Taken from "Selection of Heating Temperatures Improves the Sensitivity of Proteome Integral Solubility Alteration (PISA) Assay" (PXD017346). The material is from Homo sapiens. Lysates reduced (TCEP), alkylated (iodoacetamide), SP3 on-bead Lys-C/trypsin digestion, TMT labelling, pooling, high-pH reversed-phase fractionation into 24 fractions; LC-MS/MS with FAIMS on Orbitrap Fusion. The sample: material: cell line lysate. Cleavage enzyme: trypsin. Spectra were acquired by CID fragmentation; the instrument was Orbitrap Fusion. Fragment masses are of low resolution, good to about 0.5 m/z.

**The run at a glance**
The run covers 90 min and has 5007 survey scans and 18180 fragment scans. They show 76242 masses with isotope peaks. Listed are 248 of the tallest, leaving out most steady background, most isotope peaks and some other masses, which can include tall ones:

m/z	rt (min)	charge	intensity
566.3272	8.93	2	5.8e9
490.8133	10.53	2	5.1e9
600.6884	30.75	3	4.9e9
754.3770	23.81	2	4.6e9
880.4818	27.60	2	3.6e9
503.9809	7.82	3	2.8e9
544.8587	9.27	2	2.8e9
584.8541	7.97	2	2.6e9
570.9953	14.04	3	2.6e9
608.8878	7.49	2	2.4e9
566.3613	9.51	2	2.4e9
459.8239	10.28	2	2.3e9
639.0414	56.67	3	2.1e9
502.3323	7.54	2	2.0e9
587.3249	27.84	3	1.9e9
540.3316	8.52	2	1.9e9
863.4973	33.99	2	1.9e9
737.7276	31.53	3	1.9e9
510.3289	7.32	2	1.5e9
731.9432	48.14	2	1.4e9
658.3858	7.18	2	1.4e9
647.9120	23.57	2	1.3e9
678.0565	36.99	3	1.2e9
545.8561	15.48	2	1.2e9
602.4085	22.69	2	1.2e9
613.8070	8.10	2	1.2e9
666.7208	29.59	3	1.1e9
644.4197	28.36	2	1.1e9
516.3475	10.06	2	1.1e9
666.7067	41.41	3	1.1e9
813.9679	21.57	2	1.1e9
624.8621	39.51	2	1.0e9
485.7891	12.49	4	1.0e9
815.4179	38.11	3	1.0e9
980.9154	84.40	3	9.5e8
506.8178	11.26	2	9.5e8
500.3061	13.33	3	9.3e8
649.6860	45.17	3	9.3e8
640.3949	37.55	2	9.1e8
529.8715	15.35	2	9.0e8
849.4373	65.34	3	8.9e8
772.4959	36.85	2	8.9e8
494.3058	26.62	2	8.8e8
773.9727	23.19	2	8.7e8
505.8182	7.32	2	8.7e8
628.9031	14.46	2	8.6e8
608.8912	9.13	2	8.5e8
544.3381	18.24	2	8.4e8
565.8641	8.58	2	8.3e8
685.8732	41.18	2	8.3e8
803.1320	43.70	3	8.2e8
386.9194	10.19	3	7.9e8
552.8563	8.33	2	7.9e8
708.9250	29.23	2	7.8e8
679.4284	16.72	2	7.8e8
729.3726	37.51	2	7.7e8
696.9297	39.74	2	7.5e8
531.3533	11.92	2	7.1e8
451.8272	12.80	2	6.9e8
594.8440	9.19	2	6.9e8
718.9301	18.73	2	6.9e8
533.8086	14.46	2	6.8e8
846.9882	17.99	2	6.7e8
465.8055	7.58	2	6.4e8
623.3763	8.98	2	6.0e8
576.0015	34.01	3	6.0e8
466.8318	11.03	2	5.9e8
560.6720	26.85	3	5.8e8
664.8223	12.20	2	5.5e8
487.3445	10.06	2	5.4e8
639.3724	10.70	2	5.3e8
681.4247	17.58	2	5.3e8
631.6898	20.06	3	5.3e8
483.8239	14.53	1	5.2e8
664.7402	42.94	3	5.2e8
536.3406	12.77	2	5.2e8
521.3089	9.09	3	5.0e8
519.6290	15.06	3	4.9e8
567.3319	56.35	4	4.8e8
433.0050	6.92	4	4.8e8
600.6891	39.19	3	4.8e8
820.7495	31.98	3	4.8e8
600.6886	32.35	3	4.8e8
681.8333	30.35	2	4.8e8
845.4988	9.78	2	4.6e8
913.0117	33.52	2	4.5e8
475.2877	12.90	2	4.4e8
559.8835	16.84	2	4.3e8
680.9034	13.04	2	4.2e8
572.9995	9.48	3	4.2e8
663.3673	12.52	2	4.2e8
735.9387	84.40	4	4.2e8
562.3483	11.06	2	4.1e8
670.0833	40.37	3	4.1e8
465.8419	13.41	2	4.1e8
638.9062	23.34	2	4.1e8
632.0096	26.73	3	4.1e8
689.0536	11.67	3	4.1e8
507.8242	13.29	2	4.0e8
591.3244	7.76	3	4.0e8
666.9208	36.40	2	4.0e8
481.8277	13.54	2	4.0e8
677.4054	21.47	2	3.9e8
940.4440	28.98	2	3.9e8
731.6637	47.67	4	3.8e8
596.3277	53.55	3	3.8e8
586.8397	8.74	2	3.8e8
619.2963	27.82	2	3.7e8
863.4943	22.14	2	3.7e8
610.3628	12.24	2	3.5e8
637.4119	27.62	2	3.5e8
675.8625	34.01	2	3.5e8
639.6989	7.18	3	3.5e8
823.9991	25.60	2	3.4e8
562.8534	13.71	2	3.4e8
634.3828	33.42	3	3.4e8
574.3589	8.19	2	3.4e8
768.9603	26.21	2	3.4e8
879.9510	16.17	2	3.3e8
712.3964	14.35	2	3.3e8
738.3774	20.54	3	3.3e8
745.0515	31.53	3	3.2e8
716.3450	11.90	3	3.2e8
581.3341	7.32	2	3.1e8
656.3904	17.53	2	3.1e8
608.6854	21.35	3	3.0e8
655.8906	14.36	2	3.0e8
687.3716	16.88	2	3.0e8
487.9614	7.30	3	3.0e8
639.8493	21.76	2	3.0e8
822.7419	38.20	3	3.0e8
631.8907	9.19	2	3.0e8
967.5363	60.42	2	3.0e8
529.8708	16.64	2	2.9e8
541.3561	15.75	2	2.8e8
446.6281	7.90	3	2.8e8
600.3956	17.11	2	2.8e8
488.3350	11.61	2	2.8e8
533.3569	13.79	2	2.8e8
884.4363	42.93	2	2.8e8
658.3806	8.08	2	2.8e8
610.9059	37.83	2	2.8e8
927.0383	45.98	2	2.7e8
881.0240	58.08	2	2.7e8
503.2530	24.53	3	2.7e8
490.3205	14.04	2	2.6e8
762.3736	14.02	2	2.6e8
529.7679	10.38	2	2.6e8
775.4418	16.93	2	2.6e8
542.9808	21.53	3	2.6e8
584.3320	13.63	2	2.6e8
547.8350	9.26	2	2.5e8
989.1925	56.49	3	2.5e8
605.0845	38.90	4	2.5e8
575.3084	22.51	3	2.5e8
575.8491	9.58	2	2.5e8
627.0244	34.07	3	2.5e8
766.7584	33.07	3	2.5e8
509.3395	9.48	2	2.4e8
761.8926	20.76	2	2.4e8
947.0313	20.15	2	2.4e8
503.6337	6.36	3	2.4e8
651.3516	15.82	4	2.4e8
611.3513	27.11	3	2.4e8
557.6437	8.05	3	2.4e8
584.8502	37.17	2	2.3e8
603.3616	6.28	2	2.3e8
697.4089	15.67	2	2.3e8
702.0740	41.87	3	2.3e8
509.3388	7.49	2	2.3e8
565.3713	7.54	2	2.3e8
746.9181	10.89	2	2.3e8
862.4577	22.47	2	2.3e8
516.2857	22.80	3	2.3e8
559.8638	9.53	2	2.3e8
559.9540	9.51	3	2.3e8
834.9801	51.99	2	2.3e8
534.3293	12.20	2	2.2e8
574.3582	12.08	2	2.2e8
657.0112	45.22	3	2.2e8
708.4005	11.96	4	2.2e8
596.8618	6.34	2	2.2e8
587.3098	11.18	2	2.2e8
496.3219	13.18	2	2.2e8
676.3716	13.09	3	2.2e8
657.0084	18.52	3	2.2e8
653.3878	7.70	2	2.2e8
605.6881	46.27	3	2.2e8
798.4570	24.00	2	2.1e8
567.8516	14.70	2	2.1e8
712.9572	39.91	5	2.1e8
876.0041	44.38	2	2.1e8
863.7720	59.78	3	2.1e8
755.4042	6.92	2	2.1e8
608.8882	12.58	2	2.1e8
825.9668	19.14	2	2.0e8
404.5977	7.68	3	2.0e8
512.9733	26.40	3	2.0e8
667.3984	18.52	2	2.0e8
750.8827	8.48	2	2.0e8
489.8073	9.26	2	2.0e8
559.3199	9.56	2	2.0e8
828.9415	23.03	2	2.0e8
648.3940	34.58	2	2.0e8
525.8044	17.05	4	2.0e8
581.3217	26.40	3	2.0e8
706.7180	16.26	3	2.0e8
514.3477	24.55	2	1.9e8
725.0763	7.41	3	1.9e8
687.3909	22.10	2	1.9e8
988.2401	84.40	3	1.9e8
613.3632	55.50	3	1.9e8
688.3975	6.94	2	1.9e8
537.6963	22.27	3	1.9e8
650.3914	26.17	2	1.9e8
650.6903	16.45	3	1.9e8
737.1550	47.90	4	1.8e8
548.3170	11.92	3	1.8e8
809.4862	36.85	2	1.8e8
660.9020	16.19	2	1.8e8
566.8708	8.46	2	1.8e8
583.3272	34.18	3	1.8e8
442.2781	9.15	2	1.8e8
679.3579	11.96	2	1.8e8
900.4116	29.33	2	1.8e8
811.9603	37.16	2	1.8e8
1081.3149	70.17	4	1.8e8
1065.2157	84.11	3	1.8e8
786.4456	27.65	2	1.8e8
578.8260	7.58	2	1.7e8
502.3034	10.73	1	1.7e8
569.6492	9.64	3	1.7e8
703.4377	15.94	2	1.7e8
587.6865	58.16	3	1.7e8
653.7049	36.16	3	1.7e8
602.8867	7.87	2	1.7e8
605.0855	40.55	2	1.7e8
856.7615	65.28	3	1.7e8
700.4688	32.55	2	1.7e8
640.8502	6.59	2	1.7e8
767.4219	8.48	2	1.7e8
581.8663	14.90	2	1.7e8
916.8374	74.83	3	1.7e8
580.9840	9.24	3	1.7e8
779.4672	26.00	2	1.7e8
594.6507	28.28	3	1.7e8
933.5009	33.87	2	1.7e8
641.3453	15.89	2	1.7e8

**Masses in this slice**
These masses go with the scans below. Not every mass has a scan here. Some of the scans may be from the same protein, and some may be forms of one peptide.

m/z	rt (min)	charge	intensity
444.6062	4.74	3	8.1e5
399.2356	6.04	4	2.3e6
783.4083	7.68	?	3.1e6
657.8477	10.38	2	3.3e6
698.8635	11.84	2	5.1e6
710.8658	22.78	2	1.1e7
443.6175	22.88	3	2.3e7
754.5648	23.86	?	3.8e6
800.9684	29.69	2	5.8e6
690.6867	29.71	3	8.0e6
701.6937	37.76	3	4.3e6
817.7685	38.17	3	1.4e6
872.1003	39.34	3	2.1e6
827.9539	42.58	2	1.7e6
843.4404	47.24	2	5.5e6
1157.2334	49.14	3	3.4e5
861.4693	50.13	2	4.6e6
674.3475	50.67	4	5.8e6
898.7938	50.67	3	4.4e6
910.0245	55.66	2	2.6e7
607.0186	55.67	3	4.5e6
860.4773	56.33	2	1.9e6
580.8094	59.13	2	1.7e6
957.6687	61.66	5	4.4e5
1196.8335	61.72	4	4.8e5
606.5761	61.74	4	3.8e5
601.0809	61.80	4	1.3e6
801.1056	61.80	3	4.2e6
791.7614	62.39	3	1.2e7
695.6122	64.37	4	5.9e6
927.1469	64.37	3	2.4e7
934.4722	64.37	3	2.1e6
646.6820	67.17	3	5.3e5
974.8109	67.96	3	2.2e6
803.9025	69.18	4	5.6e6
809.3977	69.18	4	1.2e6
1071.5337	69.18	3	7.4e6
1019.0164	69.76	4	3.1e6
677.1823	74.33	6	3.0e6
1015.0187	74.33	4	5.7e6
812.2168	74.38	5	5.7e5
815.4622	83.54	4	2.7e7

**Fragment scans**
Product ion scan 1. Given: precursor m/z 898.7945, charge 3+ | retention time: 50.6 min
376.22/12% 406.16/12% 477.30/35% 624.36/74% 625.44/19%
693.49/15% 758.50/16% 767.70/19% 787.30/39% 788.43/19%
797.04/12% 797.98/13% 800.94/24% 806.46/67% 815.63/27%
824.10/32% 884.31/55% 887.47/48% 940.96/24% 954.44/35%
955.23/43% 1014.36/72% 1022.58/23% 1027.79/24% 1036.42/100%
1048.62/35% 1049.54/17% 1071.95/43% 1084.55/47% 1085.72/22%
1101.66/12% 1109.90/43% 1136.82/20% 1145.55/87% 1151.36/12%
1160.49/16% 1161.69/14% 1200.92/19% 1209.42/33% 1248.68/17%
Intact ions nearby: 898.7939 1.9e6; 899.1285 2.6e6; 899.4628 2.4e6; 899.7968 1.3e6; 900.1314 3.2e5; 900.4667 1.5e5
Candidate peptides:
- NYQFDFLRPQHSLFNYFTK(tmt), very high, 99%
Peak identities:
ion	m/z
b16²⁺	1036.42
y16²⁺	1145.55
y3	624.36
y14²⁺	1014.36
y12²⁺	884.31
b8	1084.55
y15²⁺	1071.95
b17²⁺	1109.90
y4 or a6	787.30
b15²⁺	954.44
y6	1048.62
y2	477.30
y17²⁺	1209.42
b13²⁺	824.10
y13²⁺	940.96
b8 isotope	1085.72
y3 isotope	625.44
y8	1248.68
y6 isotope	1049.54
b18²⁺	1160.49
b12-H2O²⁺	758.50
y9²⁺	693.49
y7	1161.69
y11-H2O²⁺	797.04
y1	376.22
b3	406.16

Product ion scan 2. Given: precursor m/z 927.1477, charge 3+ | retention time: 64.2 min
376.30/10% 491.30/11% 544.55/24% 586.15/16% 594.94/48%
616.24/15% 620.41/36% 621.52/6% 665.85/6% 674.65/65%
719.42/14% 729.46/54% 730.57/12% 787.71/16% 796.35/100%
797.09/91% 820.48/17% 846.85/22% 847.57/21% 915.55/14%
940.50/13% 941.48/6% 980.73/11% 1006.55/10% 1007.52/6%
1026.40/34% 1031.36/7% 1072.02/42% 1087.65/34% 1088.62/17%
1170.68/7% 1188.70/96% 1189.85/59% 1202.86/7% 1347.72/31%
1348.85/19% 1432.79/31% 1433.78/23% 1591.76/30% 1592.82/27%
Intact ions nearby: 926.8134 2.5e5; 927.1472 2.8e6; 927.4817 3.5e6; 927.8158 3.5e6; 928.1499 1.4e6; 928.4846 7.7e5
Candidate peptides:
- (tmt)-SLADLPNFTPFPDEWTVEDK(tmt), very high, 99%
Peak identities:
ion	m/z
y11²⁺	796.35
b9	1188.70
y9²⁺	674.65
b9 isotope	1189.85
b5	729.46
b9²⁺	594.94
y3	620.41
y15²⁺	1026.40
b8	1087.65
b11	1432.79
y9	1347.72
y11	1591.76
y11 isotope	1592.82
b8²⁺	544.55
b11 isotope	1433.78
y12²⁺	846.85
y9 isotope	1348.85
y5	820.48
b8 isotope	1088.62
y11-H2O²⁺	787.71
b4	616.24
y4	719.42
b7	940.50
b5 isotope	730.57
y2	491.30
b15²⁺	980.73
y6	1006.55
y1	376.30
b19²⁺	1202.86
b16²⁺	1031.36
b9-H2O	1170.68
b7 isotope	941.48
y6 isotope	1007.52
y3 isotope	621.52

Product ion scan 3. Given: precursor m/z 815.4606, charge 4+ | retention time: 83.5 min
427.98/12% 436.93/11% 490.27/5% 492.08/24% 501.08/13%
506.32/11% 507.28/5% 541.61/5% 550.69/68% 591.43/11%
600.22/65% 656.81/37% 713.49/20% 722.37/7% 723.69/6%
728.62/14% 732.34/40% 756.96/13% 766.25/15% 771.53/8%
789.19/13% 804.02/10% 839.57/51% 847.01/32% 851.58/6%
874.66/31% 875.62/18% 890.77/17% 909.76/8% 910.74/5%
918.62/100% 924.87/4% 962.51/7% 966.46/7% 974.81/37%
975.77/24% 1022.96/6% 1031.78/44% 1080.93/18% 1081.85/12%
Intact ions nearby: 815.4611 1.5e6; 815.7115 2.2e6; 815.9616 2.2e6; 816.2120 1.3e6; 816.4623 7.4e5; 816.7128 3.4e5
Candidate peptides:
- (tmt)-YLPPATQVVLISATLPHEILEMTNK(tmt), carrying a sodium ion in place of a proton (+21.982 Da) at an undetermined site, low, 40%
Peak identities:
ion	m/z
y15²⁺	974.81
y13²⁺	874.66
y17²⁺ or b18²⁺	1080.93
b7²⁺	501.08
b2	506.32
y3	591.43
b5	771.53
y4	722.37
y2	490.27
b2 isotope	507.28

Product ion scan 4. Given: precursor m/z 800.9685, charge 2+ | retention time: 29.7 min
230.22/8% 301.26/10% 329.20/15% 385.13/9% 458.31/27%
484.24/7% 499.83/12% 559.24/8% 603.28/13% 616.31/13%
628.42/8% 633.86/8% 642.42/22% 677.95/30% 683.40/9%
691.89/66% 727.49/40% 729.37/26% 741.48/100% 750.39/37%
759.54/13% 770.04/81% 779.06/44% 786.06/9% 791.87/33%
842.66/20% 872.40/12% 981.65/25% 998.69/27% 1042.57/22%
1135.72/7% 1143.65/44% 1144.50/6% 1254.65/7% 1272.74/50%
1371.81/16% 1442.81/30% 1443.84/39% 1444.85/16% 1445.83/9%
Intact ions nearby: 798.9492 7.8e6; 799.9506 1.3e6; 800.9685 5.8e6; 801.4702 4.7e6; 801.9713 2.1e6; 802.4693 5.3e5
Candidate peptides:
- (tmt)-VETGILRPGMVVT, very high, 99%
Peak identities:
ion	m/z
b12²⁺	741.48
b11²⁺	691.89
y12	1272.74
y11	1143.65
precursor-H2O²⁺	791.87
b2	458.31
b7	998.69
b5	729.37
b7-NH3	981.65
y10	1042.57
b10²⁺	642.42
b6	842.66
b1	329.20
y6	603.28
y7	759.54
b4	616.31
b7²⁺	499.83
y8	872.40
a1	301.26
b3	559.24
y9-H2O²⁺	484.24
b9-NH3	1135.72
y12-H2O	1254.65
y11 isotope	1144.50

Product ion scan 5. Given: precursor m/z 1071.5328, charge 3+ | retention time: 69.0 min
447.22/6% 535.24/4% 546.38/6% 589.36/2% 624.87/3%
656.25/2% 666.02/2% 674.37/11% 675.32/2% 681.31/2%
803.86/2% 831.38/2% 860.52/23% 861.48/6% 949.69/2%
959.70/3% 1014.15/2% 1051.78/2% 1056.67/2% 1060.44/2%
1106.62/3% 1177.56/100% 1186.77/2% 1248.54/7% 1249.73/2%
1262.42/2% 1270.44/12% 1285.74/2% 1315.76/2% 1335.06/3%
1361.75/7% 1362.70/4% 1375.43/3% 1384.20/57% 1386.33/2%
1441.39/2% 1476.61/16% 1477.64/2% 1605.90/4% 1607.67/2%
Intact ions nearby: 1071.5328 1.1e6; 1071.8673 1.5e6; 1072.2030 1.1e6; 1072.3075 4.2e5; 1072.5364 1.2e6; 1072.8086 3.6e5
Candidate peptides:
- (tmt)-GFTPAQFQAALDEYEELNVWQVNASR, very high, 99%
Peak identities:
ion	m/z
b9 or b19²⁺	1177.56
y7	860.52
b12 or b24²⁺	1476.61
b20²⁺	1270.44
y6	674.37
b11	1361.75
b10	1248.54
y7 isotope	861.48
y4	447.22
y5	546.38
b11 isotope	1362.70
b13	1605.90
b3	535.24
y8	959.70
b8	1106.62
b15²⁺	949.69
y9-NH3	1056.67
b10 isotope	1249.73
b6	831.38
y11	1315.76
b16²⁺	1014.15
y13	1607.67
y6 isotope	675.32

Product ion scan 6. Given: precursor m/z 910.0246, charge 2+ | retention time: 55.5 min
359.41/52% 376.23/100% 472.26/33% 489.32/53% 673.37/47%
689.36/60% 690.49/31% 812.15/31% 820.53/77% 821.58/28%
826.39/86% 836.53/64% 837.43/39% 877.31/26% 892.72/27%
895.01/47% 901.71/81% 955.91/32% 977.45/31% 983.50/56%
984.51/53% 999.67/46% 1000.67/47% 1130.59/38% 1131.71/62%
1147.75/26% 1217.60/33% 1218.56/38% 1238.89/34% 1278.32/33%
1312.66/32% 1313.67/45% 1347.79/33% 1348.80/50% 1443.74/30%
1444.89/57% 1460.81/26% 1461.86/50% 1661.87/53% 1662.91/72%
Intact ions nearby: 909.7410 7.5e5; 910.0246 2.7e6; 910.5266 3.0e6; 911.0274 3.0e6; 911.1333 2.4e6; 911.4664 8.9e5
Candidate peptides:
- (tmt)-ELSNFYFSIIK(tmt), very high, 99%
Peak identities:
ion	m/z
y1	376.23
b5	820.53
y5	836.53
y4	689.36
b6	983.50
y2	489.32
b4	673.37
y6	999.67
b9-NH3	1313.67
y5 isotope	837.43
b7	1130.59
b8	1217.60
b2	472.26
y9	1347.79
b9-H2O	1312.66
y4 isotope	690.49
b10	1443.74
b5 isotope	821.58
y10	1460.81

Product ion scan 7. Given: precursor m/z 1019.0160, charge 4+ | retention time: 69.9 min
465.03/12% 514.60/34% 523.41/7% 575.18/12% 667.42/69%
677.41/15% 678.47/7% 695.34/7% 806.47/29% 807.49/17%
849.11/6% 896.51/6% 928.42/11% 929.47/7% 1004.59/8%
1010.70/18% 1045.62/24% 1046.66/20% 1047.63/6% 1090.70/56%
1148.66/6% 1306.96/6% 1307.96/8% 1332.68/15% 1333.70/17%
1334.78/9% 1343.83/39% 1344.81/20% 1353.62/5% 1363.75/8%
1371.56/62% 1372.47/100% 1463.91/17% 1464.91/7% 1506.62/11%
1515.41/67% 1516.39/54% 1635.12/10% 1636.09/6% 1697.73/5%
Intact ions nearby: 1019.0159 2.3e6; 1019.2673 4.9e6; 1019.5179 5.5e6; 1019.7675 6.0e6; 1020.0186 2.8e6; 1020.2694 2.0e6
Candidate peptides:
- (tmt)-IGYNPATVPFVPISGWHGDNM(ox)LEPSPNMPWFK(tmt), high, 90%
Peak identities:
ion	m/z
b23²⁺	1371.56
y4	806.47
b8	1045.62
b8 isotope	1046.66
y4 isotope	807.49
b4	677.41
y9	1332.68
y7²⁺	575.18
b7-H2O	928.42
b4 isotope	678.47
y2	523.41
y7	1148.66
b22²⁺	1306.96

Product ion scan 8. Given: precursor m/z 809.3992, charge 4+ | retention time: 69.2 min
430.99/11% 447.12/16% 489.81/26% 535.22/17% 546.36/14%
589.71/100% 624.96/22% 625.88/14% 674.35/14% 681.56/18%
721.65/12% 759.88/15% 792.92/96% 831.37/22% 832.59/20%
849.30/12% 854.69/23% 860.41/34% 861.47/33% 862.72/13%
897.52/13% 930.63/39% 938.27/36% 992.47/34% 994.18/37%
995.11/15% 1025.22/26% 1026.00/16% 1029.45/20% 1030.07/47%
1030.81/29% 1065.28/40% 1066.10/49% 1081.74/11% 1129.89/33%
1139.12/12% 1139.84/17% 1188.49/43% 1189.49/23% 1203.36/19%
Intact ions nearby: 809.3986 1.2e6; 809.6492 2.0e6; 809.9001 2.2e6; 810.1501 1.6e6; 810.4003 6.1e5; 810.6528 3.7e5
Candidate peptides:
- (tmt)-GFTPAQFQAALDEYEELNVWQVNASR with a sodium ion in place of a proton (+21.982 Da) (unlocalised), low, 40%
Peak identities:
ion	m/z
b19²⁺	1188.49
y18²⁺	1065.28
y16²⁺	994.18
y7	860.41
b16²⁺	1025.22
b6	831.37
b10²⁺	624.96
y17²⁺	1029.45
b11²⁺	681.56
b3	535.22
y4	447.12
y6	674.35
y5	546.36
b17²⁺	1081.74
y7²⁺	430.99

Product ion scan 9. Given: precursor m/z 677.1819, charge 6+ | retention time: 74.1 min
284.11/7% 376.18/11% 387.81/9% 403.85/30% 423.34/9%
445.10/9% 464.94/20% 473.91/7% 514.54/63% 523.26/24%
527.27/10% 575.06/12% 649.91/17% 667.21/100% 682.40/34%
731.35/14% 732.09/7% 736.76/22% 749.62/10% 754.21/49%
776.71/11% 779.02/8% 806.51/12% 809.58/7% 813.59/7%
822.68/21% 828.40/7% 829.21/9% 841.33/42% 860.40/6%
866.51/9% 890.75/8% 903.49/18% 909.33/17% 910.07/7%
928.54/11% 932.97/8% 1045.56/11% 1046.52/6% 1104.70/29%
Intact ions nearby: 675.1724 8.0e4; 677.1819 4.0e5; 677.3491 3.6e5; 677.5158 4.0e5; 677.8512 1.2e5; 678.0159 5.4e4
Candidate peptides:
- (tmt)-IGYNPATVPFVPISGWHGDNMLEPSPNMPWFK(tmt) selected as M+1, high, 85%
Peak identities:
ion	m/z
y9²⁺	667.21
y4²⁺	403.85
y2	523.26
y10²⁺	731.35
y7²⁺	575.06
y4	806.51
b7-H2O	928.54
y1	376.18
b8	1045.56
b5²⁺	387.81
b6²⁺	423.34
y21³⁺	890.75
b7²⁺	473.91
b6-NH3	828.40
b8 isotope	1046.52

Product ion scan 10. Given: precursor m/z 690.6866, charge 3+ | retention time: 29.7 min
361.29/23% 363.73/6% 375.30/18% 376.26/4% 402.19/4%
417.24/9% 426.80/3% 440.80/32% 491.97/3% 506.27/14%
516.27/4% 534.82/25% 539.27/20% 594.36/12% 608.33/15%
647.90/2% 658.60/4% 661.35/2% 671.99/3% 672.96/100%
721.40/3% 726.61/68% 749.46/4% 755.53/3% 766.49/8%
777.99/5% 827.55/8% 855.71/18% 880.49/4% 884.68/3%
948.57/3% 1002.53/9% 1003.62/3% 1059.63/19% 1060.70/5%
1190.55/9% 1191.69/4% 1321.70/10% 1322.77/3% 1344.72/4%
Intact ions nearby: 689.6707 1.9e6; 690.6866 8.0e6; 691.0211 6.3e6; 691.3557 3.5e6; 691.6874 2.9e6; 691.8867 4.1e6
Candidate peptides:
- (tmt)-GDHPIMMGFEPLVNQR, very high, 99%
Peak identities:
ion	m/z
b10²⁺	672.96
y6	726.61
b6²⁺	440.80
b8²⁺	534.82
b3	539.27
y9	1059.63
b5²⁺	375.30
b9²⁺ or a4	608.33
b7²⁺	506.27
y11	1321.70
y3	417.24
y10	1190.55
y8	1002.53
y13²⁺	766.49
b13²⁺	827.55
y6²⁺	363.73
b12²⁺	777.99
y9 isotope	1060.70
b5	749.46
y4	516.27
b10	1344.72
b6	880.49
y10 isotope	1191.69
b2	402.19
y8 isotope	1003.62
y11 isotope	1322.77
b14²⁺	884.68
b15²⁺	948.57
y11²⁺	661.35

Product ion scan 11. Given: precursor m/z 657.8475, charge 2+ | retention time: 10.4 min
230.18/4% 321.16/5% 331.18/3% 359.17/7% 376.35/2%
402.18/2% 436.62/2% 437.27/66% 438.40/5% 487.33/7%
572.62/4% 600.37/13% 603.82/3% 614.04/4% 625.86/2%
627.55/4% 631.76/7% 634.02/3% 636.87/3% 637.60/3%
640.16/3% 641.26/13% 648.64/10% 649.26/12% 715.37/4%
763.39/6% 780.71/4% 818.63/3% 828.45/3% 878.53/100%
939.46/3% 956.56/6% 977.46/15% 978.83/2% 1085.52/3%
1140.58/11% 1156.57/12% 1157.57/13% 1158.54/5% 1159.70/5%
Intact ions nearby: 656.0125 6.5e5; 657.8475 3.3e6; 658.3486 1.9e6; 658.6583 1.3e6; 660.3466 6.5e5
Candidate peptides:
- (tmt)-EQIYDVYR, very high, 99%
Peak identities:
ion	m/z
b5	878.53
y3	437.27
b6	977.46
b3	600.37
b7	1140.58
precursor-H2O²⁺	648.64
b1	359.17
b2	487.33
y7	956.56
b4	763.39
y2-NH3	321.16
y3 isotope	438.40
y5	715.37
a1	331.18
y7-NH3	939.46
y6	828.45

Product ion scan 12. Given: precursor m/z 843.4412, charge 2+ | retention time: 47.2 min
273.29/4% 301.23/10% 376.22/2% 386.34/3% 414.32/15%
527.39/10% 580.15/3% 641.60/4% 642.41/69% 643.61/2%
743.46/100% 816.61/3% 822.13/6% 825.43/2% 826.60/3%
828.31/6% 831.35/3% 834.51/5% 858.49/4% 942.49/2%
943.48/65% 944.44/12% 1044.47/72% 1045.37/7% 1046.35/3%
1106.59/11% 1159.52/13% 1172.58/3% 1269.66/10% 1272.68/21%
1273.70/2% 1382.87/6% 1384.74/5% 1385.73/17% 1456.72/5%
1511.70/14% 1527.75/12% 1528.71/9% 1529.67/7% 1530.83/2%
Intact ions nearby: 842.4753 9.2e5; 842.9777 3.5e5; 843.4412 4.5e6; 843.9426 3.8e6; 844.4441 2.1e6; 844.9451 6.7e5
Candidate peptides:
- (tmt)-AILDWDYYIER, very high, 99%
Peak identities:
ion	m/z
y5	743.46
y7	1044.47
b4	642.41
b6	943.48
y9	1272.68
y10	1385.73
b2	414.32
b10	1511.70
y8	1159.52
b6 isotope	944.44
b7	1106.59
b8	1269.66
b1	301.23
b3	527.39
y7 isotope	1045.37
b9	1382.87
precursor-H2O²⁺	834.51
y6	858.49
a1	273.29
a2	386.34
b4 isotope	643.61
y9 isotope	1273.70

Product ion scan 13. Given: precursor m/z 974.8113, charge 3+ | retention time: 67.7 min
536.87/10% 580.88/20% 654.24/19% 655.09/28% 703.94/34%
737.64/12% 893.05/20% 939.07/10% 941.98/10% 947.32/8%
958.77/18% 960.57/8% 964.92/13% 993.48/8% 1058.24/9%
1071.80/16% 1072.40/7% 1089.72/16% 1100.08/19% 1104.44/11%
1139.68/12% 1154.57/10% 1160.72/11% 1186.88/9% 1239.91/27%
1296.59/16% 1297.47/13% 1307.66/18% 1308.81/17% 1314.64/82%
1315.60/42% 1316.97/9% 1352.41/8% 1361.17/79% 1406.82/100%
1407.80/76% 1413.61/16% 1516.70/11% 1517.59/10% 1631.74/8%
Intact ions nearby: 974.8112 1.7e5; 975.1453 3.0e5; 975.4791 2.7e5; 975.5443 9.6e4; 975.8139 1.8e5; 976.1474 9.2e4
Candidate peptides:
- (tmt)-IGYNPDTVAFVPISGWNGDNMLEPS, low, 60%
Peak identities:
ion	m/z
b11	1406.82
b11 isotope	1407.80
b11²⁺	703.94
b21²⁺	1239.91
b9²⁺	580.88
b10	1307.66
b10 isotope	1308.81
b8	1089.72
b22²⁺	1296.59
y14	1516.70
b9	1160.72
y14 isotope	1517.59
b8-NH3	1072.40

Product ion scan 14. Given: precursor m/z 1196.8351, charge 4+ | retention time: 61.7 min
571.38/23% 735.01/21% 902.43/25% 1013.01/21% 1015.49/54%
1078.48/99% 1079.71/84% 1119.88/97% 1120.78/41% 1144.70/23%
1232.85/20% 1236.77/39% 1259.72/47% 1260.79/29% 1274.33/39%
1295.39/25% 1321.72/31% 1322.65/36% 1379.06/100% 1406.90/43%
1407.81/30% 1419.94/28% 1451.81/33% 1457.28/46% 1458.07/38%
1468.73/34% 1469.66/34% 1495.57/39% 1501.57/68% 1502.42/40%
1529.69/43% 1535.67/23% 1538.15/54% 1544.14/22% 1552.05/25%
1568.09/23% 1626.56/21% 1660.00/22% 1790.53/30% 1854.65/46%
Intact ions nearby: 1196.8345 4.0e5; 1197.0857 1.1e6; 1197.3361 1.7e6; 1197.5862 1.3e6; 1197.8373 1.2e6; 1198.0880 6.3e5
Candidate peptides:
- (tmt)-EIVSEDIEDFEFTPK(tmt)PEYEGPFC(cam)VFNEPDEAHLIQR, very high, 99%
Peak identities:
ion	m/z
b19²⁺	1379.06
y9	1078.48
b15²⁺	1119.88
y23²⁺	1501.57
b7	1015.49
b9	1259.72
b33³⁺	1457.28
b22²⁺	1529.69
b10 or b20²⁺	1406.90
y21²⁺	1274.33
y12	1468.73
y12 isotope	1469.66
y11	1321.72
b9 isotope	1260.79
y30³⁺	1295.39
y24²⁺	1552.05
b6	902.43
b3	571.38
y13	1568.09
b8	1144.70
b11	1535.67
y12²⁺	735.01
b17²⁺	1232.85

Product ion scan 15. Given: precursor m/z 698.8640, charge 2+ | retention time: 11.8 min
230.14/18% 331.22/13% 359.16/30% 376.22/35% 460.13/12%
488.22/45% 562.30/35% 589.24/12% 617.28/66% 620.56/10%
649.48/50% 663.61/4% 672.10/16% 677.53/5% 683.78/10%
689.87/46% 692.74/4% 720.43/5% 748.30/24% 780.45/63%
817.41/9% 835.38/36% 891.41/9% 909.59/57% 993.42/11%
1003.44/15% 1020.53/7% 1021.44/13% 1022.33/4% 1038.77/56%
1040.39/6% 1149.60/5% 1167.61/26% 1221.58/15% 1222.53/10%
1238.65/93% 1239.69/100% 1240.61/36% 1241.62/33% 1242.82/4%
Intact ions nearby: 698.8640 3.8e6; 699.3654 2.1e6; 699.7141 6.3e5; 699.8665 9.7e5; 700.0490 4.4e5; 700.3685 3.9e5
Candidate peptides:
- (tmt)-EEEMSWK(tmt), very high, 99%
Peak identities:
ion	m/z
b3	617.28
y4	780.45
y5	909.59
y3	649.48
precursor-H2O²⁺	689.87
b2	488.22
b5	835.38
y1	376.22
y2	562.30
b1	359.16
b4	748.30
b6-H2O	1003.44
b6	1021.44
a1	331.22
a3	589.24
a2	460.13
a6	993.42
y5-H2O	891.41
b5-H2O	817.41
y6-H2O	1020.53
a4	720.43
b6 isotope	1022.33

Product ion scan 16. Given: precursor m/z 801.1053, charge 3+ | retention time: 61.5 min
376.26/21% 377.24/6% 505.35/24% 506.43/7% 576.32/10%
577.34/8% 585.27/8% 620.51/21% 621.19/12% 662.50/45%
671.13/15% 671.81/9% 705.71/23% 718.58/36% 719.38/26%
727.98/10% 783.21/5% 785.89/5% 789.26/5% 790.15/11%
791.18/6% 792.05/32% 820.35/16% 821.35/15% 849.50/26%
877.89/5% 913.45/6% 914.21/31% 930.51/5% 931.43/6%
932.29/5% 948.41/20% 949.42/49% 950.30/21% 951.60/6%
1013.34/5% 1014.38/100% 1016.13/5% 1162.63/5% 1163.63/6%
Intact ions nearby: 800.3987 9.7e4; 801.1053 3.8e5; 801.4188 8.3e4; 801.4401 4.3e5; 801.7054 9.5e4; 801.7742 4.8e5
Candidate peptides:
- (tmt)-LGHILEEFATLQDEAEK(tmt), very high, 99%
Peak identities:
ion	m/z
b15²⁺	949.42
b11-H2O²⁺	718.58
y2	505.35
y1	376.26
b9²⁺	620.51
y6	948.41
y5	820.35
b10²⁺	671.13
y3	576.32
y2 isotope	506.43
y6-NH3	931.43
b14²⁺	913.45
y1 isotope	377.24
y8	1162.63
y6-H2O	930.51
y6-NH3 isotope	932.29

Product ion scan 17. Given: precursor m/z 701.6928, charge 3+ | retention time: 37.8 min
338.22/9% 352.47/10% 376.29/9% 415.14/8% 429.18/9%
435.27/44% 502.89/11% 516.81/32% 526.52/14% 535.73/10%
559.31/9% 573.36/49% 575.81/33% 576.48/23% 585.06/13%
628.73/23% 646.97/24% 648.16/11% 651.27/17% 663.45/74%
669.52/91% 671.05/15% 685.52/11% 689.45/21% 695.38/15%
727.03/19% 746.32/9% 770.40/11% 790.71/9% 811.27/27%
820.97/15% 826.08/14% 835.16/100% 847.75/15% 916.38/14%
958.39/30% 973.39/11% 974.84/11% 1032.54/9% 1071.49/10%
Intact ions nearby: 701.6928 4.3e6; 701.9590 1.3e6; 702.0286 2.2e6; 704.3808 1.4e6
Candidate peptides:
- (tmt)-RPPSAFFLFC(cam)SEYRP, very high, 99%
Peak identities:
ion	m/z
b12²⁺	835.16
b14³⁺	663.45
b8²⁺	573.36
y3	435.27
b7²⁺	516.81
y7	958.39
y6	811.27
b9²⁺	646.97
b10²⁺	727.03
y5	651.27
b12-H2O²⁺	826.08
b13²⁺	916.38
b11²⁺	770.40
y8	1071.49
b7	1032.54

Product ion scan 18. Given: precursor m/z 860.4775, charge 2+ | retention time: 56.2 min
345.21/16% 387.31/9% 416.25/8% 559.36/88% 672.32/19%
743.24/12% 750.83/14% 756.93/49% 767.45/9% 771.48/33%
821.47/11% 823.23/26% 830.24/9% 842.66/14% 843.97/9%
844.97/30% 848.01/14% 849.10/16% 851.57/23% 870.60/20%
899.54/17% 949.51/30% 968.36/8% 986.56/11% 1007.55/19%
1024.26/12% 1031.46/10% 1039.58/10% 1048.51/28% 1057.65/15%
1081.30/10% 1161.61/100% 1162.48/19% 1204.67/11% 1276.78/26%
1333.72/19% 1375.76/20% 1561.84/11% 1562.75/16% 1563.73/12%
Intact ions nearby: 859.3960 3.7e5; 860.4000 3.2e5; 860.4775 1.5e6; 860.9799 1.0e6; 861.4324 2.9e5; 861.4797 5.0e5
Candidate peptides:
- (tmt)-DVDLVQSAFEVLR, very high, 99%
Peak identities:
ion	m/z
y10	1161.61
b3	559.36
b5	771.48
y8	949.51
y9	1048.51
y11	1276.78
precursor-H2O²⁺	851.57
y12	1375.76
b4	672.32
y10 isotope	1162.48
b10	1333.72
b6	899.54
b1	345.21
b8	1057.65
b9	1204.67
y7	821.47
b7	986.56
b8-H2O	1039.58
y3	387.31
a2	416.25

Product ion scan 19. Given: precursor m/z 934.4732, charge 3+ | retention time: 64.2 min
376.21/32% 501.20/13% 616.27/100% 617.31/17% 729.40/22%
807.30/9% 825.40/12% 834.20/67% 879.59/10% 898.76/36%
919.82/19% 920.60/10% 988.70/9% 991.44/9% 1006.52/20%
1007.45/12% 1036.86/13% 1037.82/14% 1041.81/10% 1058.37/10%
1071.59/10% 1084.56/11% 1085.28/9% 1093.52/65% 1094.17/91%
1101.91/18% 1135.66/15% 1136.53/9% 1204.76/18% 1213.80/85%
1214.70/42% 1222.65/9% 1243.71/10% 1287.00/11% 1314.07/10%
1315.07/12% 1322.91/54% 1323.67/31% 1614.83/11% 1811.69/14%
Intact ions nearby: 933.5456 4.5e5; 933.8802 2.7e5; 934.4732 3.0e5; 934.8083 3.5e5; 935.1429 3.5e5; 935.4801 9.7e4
Candidate peptides:
- (tmt)-SLADLPNFTPFPDEWTVEDK(tmt), carrying a sodium ion in place of a proton (+21.982 Da) at an undetermined site, low, 40%
Peak identities:
ion	m/z
b4	616.27
b19²⁺	1213.80
b13²⁺	834.20
y16²⁺	1093.52
b14²⁺	898.76
y1	376.21
b5	729.40
y6	1006.52
b19-H2O²⁺	1204.76
b4 isotope	617.31
y7	1135.66
b3	501.20
y15²⁺	1036.86
y6 isotope	1007.45
b13-H2O²⁺ or b13-NH3²⁺	825.40
y16-H2O²⁺	1084.56
b16²⁺	1041.81
y7 isotope	1136.53
y14²⁺	988.70
b15²⁺	991.44
y11²⁺	807.30

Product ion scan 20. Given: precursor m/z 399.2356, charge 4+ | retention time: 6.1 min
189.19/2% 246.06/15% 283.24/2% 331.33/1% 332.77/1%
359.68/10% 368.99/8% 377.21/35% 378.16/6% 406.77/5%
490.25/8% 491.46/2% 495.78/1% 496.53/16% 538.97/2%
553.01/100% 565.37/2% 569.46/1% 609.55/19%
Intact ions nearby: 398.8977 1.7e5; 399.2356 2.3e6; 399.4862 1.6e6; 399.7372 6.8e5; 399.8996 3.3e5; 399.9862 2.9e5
Candidate peptides:
- (tmt)-VQHRPSGLIMAR, very high, 99%
Peak identities:
ion	m/z
b8²⁺	553.01
y3	377.21
b9²⁺	609.55
b7²⁺	496.53
y2	246.06
y4	490.25
b8³⁺	368.99
y3 isotope	378.16
b9³⁺	406.77
y3²⁺	189.19

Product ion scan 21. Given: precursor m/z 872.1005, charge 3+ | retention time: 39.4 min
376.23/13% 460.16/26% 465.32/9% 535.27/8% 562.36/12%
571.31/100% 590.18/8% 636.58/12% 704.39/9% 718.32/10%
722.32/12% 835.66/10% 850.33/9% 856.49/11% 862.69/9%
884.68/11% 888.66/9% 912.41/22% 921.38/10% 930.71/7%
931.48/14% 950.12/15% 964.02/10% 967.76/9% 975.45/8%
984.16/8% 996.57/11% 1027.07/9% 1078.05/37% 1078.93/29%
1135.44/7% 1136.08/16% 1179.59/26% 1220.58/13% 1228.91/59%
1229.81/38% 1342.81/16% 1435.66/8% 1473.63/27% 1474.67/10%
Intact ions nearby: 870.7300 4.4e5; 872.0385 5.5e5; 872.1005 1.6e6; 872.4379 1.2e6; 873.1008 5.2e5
Candidate peptides:
- (tmt)-DDISLRPDMYPC(cam)SLC(cam)WK(tmt), very high, 99%
Peak identities:
ion	m/z
b8²⁺	571.31
y15²⁺	1078.05
y9	1473.63
y7	1179.59
b2	460.16
y12-H2O²⁺ or b6-NH3	912.41
y1	376.23
y3	722.32
y2	562.36
y9 isotope	1474.67
b10²⁺	718.32
y12²⁺	921.38
b15²⁺	1027.07
b6²⁺	465.32
y3-H2O	704.39
y7²⁺	590.18
b10	1435.66
y16²⁺	1135.44

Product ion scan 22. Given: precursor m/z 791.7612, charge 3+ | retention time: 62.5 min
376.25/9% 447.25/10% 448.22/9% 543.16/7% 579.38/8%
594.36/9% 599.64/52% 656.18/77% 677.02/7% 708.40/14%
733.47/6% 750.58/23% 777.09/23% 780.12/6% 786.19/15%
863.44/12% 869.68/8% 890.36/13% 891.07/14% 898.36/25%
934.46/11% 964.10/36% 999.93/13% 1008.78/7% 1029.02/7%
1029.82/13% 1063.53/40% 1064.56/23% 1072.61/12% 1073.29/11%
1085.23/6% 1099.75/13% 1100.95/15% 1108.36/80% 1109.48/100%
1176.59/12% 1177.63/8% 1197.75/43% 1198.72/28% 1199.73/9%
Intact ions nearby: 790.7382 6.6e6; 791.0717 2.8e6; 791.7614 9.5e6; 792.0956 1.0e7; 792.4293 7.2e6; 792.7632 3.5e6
Candidate peptides: no peptide assigned

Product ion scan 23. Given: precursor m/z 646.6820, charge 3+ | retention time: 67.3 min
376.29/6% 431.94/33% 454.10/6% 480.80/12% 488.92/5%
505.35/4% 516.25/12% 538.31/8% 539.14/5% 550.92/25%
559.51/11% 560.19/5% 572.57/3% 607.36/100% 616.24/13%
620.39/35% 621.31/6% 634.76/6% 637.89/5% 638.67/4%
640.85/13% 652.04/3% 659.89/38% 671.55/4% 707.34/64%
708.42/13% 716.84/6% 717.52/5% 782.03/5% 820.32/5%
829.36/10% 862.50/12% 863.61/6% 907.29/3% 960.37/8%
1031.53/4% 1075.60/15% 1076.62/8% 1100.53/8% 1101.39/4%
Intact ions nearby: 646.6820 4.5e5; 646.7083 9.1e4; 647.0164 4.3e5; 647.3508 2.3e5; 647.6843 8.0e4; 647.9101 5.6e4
Candidate peptides:
- (tmt)-ELDELMASLSD(-h2o)FK(tmt), moderate, 80%
- (tmt)-ELDELMASLS(-h2o)DFK(tmt), very low, 5%
Peak identities for the first candidate:
ion	m/z
b9-H2O²⁺	607.36
y4	707.34
b10²⁺	659.89
y3	620.39
b8-H2O²⁺	550.92
precursor-H2O³⁺	640.85
b9²⁺	616.24
b7²⁺	516.25
b6²⁺ or y7-H2O²⁺	480.80
a3 or b8²⁺	559.51
b5	829.36
b8-H2O	1100.53
y1	376.29
y3 isotope	621.31
y5	820.32
b7	1031.53
b8-H2O isotope	1101.39
y2-H2O	505.35

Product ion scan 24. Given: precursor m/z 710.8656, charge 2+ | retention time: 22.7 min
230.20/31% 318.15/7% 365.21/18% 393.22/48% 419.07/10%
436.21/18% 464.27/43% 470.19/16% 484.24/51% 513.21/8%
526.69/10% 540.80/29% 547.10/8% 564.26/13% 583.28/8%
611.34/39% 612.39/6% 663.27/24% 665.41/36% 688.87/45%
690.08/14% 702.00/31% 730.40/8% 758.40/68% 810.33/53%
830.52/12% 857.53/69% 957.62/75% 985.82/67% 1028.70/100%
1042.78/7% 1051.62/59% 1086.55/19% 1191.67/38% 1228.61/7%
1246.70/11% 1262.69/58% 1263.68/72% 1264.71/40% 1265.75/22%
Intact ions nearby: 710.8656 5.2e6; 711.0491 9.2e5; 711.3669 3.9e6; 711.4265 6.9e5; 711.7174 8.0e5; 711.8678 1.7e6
Candidate peptides:
- (tmt)-YAFFVQTC(cam)R, very high, 99%
Peak identities:
ion	m/z
y7	957.62
b5	857.53
b4	758.40
y6	810.33
b1	393.22
b2	464.27
b3	611.34
precursor-H2O²⁺	702.00
y5	663.27
b7	1086.55
y3	436.21
a1	365.21
y7-H2O²⁺	470.19
y4	564.26
b8	1246.70
y3-NH3	419.07
a3	583.28
a4	730.40
y2-NH3	318.15
b8-H2O	1228.61
b3 isotope	612.39

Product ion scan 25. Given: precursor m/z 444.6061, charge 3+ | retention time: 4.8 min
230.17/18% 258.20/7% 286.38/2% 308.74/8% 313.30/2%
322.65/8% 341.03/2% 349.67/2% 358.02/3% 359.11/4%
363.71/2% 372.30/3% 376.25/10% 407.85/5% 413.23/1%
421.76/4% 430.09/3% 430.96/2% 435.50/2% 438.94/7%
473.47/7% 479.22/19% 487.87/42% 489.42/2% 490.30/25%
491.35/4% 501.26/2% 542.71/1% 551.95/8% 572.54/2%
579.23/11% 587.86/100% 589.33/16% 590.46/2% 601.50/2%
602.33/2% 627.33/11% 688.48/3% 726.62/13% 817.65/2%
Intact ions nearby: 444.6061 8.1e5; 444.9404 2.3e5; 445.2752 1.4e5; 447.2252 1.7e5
Candidate peptides:
- (tmt)-EREVVNK(tmt), high, 95%
Peak identities:
ion	m/z
y2	490.30
b6²⁺	479.22
y3	589.33
b3-NH3	627.33
y1	376.25
b3²⁺	322.65
b2²⁺	258.20
y2 isotope	491.35
b1	359.11
b5²⁺	421.76
b4²⁺	372.30
y4	688.48
y3 isotope	590.46

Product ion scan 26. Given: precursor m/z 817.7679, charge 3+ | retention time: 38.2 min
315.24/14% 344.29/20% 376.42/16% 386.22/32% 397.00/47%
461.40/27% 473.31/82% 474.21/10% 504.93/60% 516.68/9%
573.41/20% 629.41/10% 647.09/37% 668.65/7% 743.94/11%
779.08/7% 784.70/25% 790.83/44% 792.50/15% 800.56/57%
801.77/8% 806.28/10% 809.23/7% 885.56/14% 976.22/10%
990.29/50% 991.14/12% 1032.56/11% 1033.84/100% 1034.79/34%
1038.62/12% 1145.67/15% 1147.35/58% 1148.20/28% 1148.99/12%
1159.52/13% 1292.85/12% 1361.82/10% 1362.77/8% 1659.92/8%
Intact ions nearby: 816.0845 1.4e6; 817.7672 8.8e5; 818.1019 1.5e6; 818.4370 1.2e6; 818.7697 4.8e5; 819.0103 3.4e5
Relative to scan 17, the neutral mass is about 348.23 Da heavier. Recurring here: scan 17's b7, b7²⁺, b8²⁺ and b9²⁺. Moved by the same mass: that scan's y6 to 1159.52 (y7 here).
Candidate peptides:
- (tmt)-RPPSAFFLFC(triox)SEYRPK(tmt), high, 90%
Peak identities:
ion	m/z
y15²⁺	1033.84
y2	473.31
y6²⁺	504.93
b14²⁺	990.29
y4²⁺	397.00
b9²⁺	647.09
b1	386.22
y5²⁺	461.40
b8²⁺	573.41
y1	376.42
y4	792.50
b8	1145.67
y3²⁺	315.24
b6	885.56
y7	1159.52
b9	1292.85
b15²⁺	1038.62
b7	1032.56
y3	629.41
y2 isotope	474.21
y14-H2O²⁺	976.22
b7²⁺	516.68
b12	1659.92

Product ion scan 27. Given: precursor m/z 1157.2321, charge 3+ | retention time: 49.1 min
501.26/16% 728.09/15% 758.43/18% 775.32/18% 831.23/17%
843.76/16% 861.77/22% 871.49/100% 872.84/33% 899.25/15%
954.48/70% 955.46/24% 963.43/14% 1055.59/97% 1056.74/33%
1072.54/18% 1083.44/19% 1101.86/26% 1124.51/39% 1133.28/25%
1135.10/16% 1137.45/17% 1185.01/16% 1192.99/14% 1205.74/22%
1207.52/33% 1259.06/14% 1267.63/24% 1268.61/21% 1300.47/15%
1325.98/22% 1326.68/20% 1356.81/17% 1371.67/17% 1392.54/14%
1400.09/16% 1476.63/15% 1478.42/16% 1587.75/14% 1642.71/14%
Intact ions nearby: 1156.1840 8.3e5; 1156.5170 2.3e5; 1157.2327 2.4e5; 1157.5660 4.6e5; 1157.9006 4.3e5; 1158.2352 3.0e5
Candidate peptides:
- (tmt)-VGDQELPDQDEMDLSDWLVTPQESHK(tmt), high, 90%
Peak identities:
ion	m/z
b6	871.49
y7	1055.59
y6	954.48
y7 isotope	1056.74
b17²⁺	1101.86
y9	1267.63
y6 isotope	955.46
y9 isotope	1268.61
b10	1326.68
b8	1083.44
b5	758.43
y16²⁺	1072.54
y21²⁺	1356.81
b3	501.26
y20²⁺	1300.47
b20²⁺	1259.06

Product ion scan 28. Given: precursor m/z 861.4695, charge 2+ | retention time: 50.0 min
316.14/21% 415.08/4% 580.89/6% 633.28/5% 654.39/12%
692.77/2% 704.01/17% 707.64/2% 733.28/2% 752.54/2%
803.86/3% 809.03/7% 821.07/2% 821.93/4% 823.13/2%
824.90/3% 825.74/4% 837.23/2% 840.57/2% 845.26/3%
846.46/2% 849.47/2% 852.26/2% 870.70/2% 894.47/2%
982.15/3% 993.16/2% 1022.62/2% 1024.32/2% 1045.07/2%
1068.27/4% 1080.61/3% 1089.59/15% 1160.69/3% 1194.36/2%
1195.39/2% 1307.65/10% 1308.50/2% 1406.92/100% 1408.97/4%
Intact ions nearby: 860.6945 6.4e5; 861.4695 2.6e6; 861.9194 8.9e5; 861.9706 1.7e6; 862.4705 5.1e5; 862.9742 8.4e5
Candidate peptides:
- (tmt)-IGYNPDTVAFVPIS, high, 90%
Peak identities:
ion	m/z
b11	1406.92
y3	316.14
b8	1089.59
b10	1307.65
y6	633.28
y4	415.08
b9	1160.69
b10 isotope	1308.50

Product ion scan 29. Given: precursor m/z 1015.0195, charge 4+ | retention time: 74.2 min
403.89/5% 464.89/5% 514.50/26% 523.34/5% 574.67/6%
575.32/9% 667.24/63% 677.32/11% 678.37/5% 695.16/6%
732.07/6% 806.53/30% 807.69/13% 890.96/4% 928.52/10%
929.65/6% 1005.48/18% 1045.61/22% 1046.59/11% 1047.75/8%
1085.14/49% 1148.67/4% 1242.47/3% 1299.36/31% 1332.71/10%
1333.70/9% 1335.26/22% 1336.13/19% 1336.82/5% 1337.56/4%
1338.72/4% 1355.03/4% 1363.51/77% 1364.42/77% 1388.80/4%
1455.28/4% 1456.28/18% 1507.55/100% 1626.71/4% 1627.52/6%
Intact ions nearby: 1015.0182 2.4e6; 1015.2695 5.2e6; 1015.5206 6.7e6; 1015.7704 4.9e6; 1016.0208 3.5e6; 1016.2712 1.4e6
Against scan 7, the neutral mass is about 15.99 Da lighter. The peaks in common include that scan's b4, b8, y2, y4, y7 and y9. Shifted by that mass, divided by the ion's charge: scan 7's b23²⁺ to 1363.51.
Candidate peptides:
- (tmt)-IGYNPATVPFVPISGWHGDNMLEPSPNMPWFK(tmt), high, 90%
Peak identities:
ion	m/z
b23²⁺	1363.51
y9²⁺	667.24
y4	806.53
y21²⁺	1335.26
b8	1045.61
y4 isotope	807.69
b4	677.32
b8 isotope	1046.59
b7-H2O	928.52
y9	1332.71
y9 isotope	1333.70
b7-H2O isotope	929.65
b4 isotope	678.37
y2	523.34
y4²⁺	403.89
b28²⁺	1626.71
b25²⁺	1455.28
y7	1148.67
b11	1388.80
b21²⁺	1242.47

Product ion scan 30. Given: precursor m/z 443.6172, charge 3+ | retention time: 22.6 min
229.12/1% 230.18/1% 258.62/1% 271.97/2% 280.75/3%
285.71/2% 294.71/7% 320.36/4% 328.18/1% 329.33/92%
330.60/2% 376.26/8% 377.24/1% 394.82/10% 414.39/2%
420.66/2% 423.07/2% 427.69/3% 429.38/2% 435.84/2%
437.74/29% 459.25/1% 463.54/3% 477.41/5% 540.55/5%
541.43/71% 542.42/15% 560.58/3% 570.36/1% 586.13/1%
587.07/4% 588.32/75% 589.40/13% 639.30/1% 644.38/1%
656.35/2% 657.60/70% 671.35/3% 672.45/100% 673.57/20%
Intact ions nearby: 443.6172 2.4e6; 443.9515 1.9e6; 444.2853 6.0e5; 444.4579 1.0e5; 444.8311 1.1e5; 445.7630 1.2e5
Candidate peptides:
- (tmt)-VIVMPTT(-h2o)K(tmt), moderate, 80%
- (tmt)-VIVMPT(-h2o)TK(tmt), very low, 10%
Peak identities for the first candidate:
ion	m/z
b4	672.45
b1 or y4²⁺	329.33
b3	541.43
y4	657.60
precursor-H2O³⁺	437.74
b4 isotope	673.57
y5²⁺	394.82
b7²⁺	477.41
y4-H2O²⁺	320.36
y3²⁺	280.75
y3	560.58

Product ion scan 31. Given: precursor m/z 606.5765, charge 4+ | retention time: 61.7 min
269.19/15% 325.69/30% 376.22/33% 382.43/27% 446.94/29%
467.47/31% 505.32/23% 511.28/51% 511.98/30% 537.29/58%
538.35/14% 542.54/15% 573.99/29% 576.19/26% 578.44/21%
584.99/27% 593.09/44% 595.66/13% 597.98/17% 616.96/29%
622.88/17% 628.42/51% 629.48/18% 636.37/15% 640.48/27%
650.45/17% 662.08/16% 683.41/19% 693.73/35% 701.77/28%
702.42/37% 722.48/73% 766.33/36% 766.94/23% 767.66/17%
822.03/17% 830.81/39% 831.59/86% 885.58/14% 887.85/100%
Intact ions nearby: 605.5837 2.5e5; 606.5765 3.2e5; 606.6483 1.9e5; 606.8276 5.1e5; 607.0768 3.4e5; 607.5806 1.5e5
Compared with scan 16, this peptide measures about 21.98 Da heavier. The peaks in common include that scan's y1, y2 and y3.
Candidate peptides:
- (tmt)-LGHILEEFATLQDEAEK(tmt) + a sodium ion in place of a proton (+21.982 Da) (site open), high, 90%
Peak identities:
ion	m/z
y13²⁺	887.85
b3	537.29
y9²⁺	628.42
b7²⁺	511.28
y8²⁺	593.09
y12²⁺	830.81
y11²⁺	766.33
y1	376.22
b4²⁺	325.69
b6²⁺	446.94
y10²⁺	701.77
b5²⁺	382.43
b8²⁺	584.99
y3	576.19
y2	505.32
b4	650.45
y12-H2O²⁺	822.03
b10-H2O²⁺	662.08
b3²⁺	269.19
y7²⁺	542.54
b3 isotope	538.35

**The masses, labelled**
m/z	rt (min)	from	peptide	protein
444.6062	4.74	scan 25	(tmt)-EREVVNK(tmt)	MCM7
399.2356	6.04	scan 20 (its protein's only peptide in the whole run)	(tmt)-VQHRPSGLIMAR	MAP2K2 (rests on one peptide)
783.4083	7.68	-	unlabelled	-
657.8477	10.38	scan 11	(tmt)-EQIYDVYR	EIF4A3
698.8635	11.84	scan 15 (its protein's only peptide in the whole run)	(tmt)-EEEMSWK(tmt)	BABAM1 (rests on one peptide)
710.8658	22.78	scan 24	(tmt)-YAFFVQTC(cam)R	HMGB1 (or a close relative)
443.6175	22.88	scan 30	(tmt)-VIVMPTT(-h2o)K(tmt) (site uncertain)	IARS2
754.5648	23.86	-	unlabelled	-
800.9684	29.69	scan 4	(tmt)-VETGILRPGMVVT	EEF1A2
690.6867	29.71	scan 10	(tmt)-GDHPIMMGFEPLVNQR	NAA35
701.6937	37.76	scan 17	(tmt)-RPPSAFFLFC(cam)SEYRP	HMGB1
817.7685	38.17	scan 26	(tmt)-RPPSAFFLFC(triox)SEYRPK(tmt)	HMGB1
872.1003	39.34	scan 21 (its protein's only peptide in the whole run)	(tmt)-DDISLRPDMYPC(cam)SLC(cam)WK(tmt)	VPS41 (rests on one peptide)
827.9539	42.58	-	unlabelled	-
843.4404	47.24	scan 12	(tmt)-AILDWDYYIER	POLE
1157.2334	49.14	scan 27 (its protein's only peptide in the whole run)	(tmt)-VGDQELPDQDEMDLSDWLVTPQESHK(tmt)	NCOA4 (rests on one peptide)
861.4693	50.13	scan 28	(tmt)-IGYNPDTVAFVPIS	EEF1A1 (or a close relative)
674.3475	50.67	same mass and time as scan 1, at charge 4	NYQFDFLRPQHSLFNYFTK(tmt)	SF3A1
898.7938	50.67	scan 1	NYQFDFLRPQHSLFNYFTK(tmt)	SF3A1
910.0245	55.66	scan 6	(tmt)-ELSNFYFSIIK(tmt)	IARS2
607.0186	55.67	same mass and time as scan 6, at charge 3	(tmt)-ELSNFYFSIIK(tmt)	IARS2
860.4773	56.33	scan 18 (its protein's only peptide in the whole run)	(tmt)-DVDLVQSAFEVLR	FLCN (rests on one peptide)
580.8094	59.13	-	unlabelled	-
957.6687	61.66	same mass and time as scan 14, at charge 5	(tmt)-EIVSEDIEDFEFTPK(tmt)PEYEGPFC(cam)VFNEPDEAHLIQR	POLE
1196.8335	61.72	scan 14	(tmt)-EIVSEDIEDFEFTPK(tmt)PEYEGPFC(cam)VFNEPDEAHLIQR	POLE
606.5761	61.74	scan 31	(tmt)-LGHILEEFATLQDEAEK(tmt), carrying a sodium ion in place of a proton (+21.982 Da) at an undetermined site	NAA35
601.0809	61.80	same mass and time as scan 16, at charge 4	(tmt)-LGHILEEFATLQDEAEK(tmt)	NAA35
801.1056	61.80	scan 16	(tmt)-LGHILEEFATLQDEAEK(tmt)	NAA35
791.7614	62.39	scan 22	unlabelled	-
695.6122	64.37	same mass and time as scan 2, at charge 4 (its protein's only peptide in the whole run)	(tmt)-SLADLPNFTPFPDEWTVEDK(tmt)	RCOR1 (or a close relative) (rests on one peptide)
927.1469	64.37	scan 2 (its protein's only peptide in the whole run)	(tmt)-SLADLPNFTPFPDEWTVEDK(tmt)	RCOR1 (or a close relative) (rests on one peptide)
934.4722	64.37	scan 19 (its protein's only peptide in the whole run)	(tmt)-SLADLPNFTPFPDEWTVEDK(tmt) plus a sodium ion in place of a proton (+21.982 Da), site not determined (only a guess)	RCOR1 (or a close relative), if the peptide is right (rests on one peptide)
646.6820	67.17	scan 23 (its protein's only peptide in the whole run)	(tmt)-ELDELMASLSD(-h2o)FK(tmt) (site uncertain)	PXN (rests on one peptide)
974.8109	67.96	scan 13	(tmt)-IGYNPDTVAFVPISGWNGDNMLEPS (uncertain)	EEF1A1 (or a close relative), if the peptide is right
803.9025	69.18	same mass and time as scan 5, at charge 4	(tmt)-GFTPAQFQAALDEYEELNVWQVNASR	MCM7
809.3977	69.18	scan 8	(tmt)-GFTPAQFQAALDEYEELNVWQVNASR and a sodium ion in place of a proton (+21.982 Da), position not fixed by the fragments (only a guess)	MCM7, if the peptide is right
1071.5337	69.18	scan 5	(tmt)-GFTPAQFQAALDEYEELNVWQVNASR	MCM7
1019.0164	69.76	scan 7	(tmt)-IGYNPATVPFVPISGWHGDNM(ox)LEPSPNMPWFK(tmt)	EEF1A2
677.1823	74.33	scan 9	(tmt)-IGYNPATVPFVPISGWHGDNMLEPSPNMPWFK(tmt) selected as M+1	EEF1A2
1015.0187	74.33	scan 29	(tmt)-IGYNPATVPFVPISGWHGDNMLEPSPNMPWFK(tmt)	EEF1A2
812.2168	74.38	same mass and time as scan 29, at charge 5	(tmt)-IGYNPATVPFVPISGWHGDNMLEPSPNMPWFK(tmt)	EEF1A2
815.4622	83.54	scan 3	(tmt)-YLPPATQVVLISATLPHEILEMTNK(tmt) and a sodium ion in place of a proton (+21.982 Da), position not fixed by the fragments (only a guess)	EIF4A3, if the peptide is right

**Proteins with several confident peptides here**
- Scans 4, 7, 9 and 29: 2 peptides of Elongation factor 1-alpha 2 (EEF1A2, Q05639). These scans cover residues 181-212 and 267-279 of its 463 residues.
- Scans 5 and 25: 2 peptides of DNA replication licensing factor MCM7 (MCM7, P33993). These scans cover residues 90-96 and 688-713 of its 719 residues. Scan 8 may belong here too.
- Scans 6 and 30: 2 peptides of Isoleucine--tRNA ligase, mitochondrial (IARS2, Q9NSE4). These scans cover residues 793-803 and 977-984 of its 1012 residues.
- Scans 10, 16 and 31: 2 peptides of N-alpha-acetyltransferase 35, NatC auxiliary subunit (NAA35, Q5VZE5). These scans cover residues 292-307 and 450-466 of its 725 residues.
- Scans 12 and 14: 2 peptides of DNA polymerase epsilon catalytic subunit A (POLE, Q07864). These scans cover residues 311-346 and 1126-1136 of its 2286 residues.
- Scans 17, 24 and 26: 3 peptides of High mobility group protein B1 (HMGB1, P09429). These scans cover residues 16-24 and 97-112 of its 215 residues. 1 of the peptides could also come from a close relative.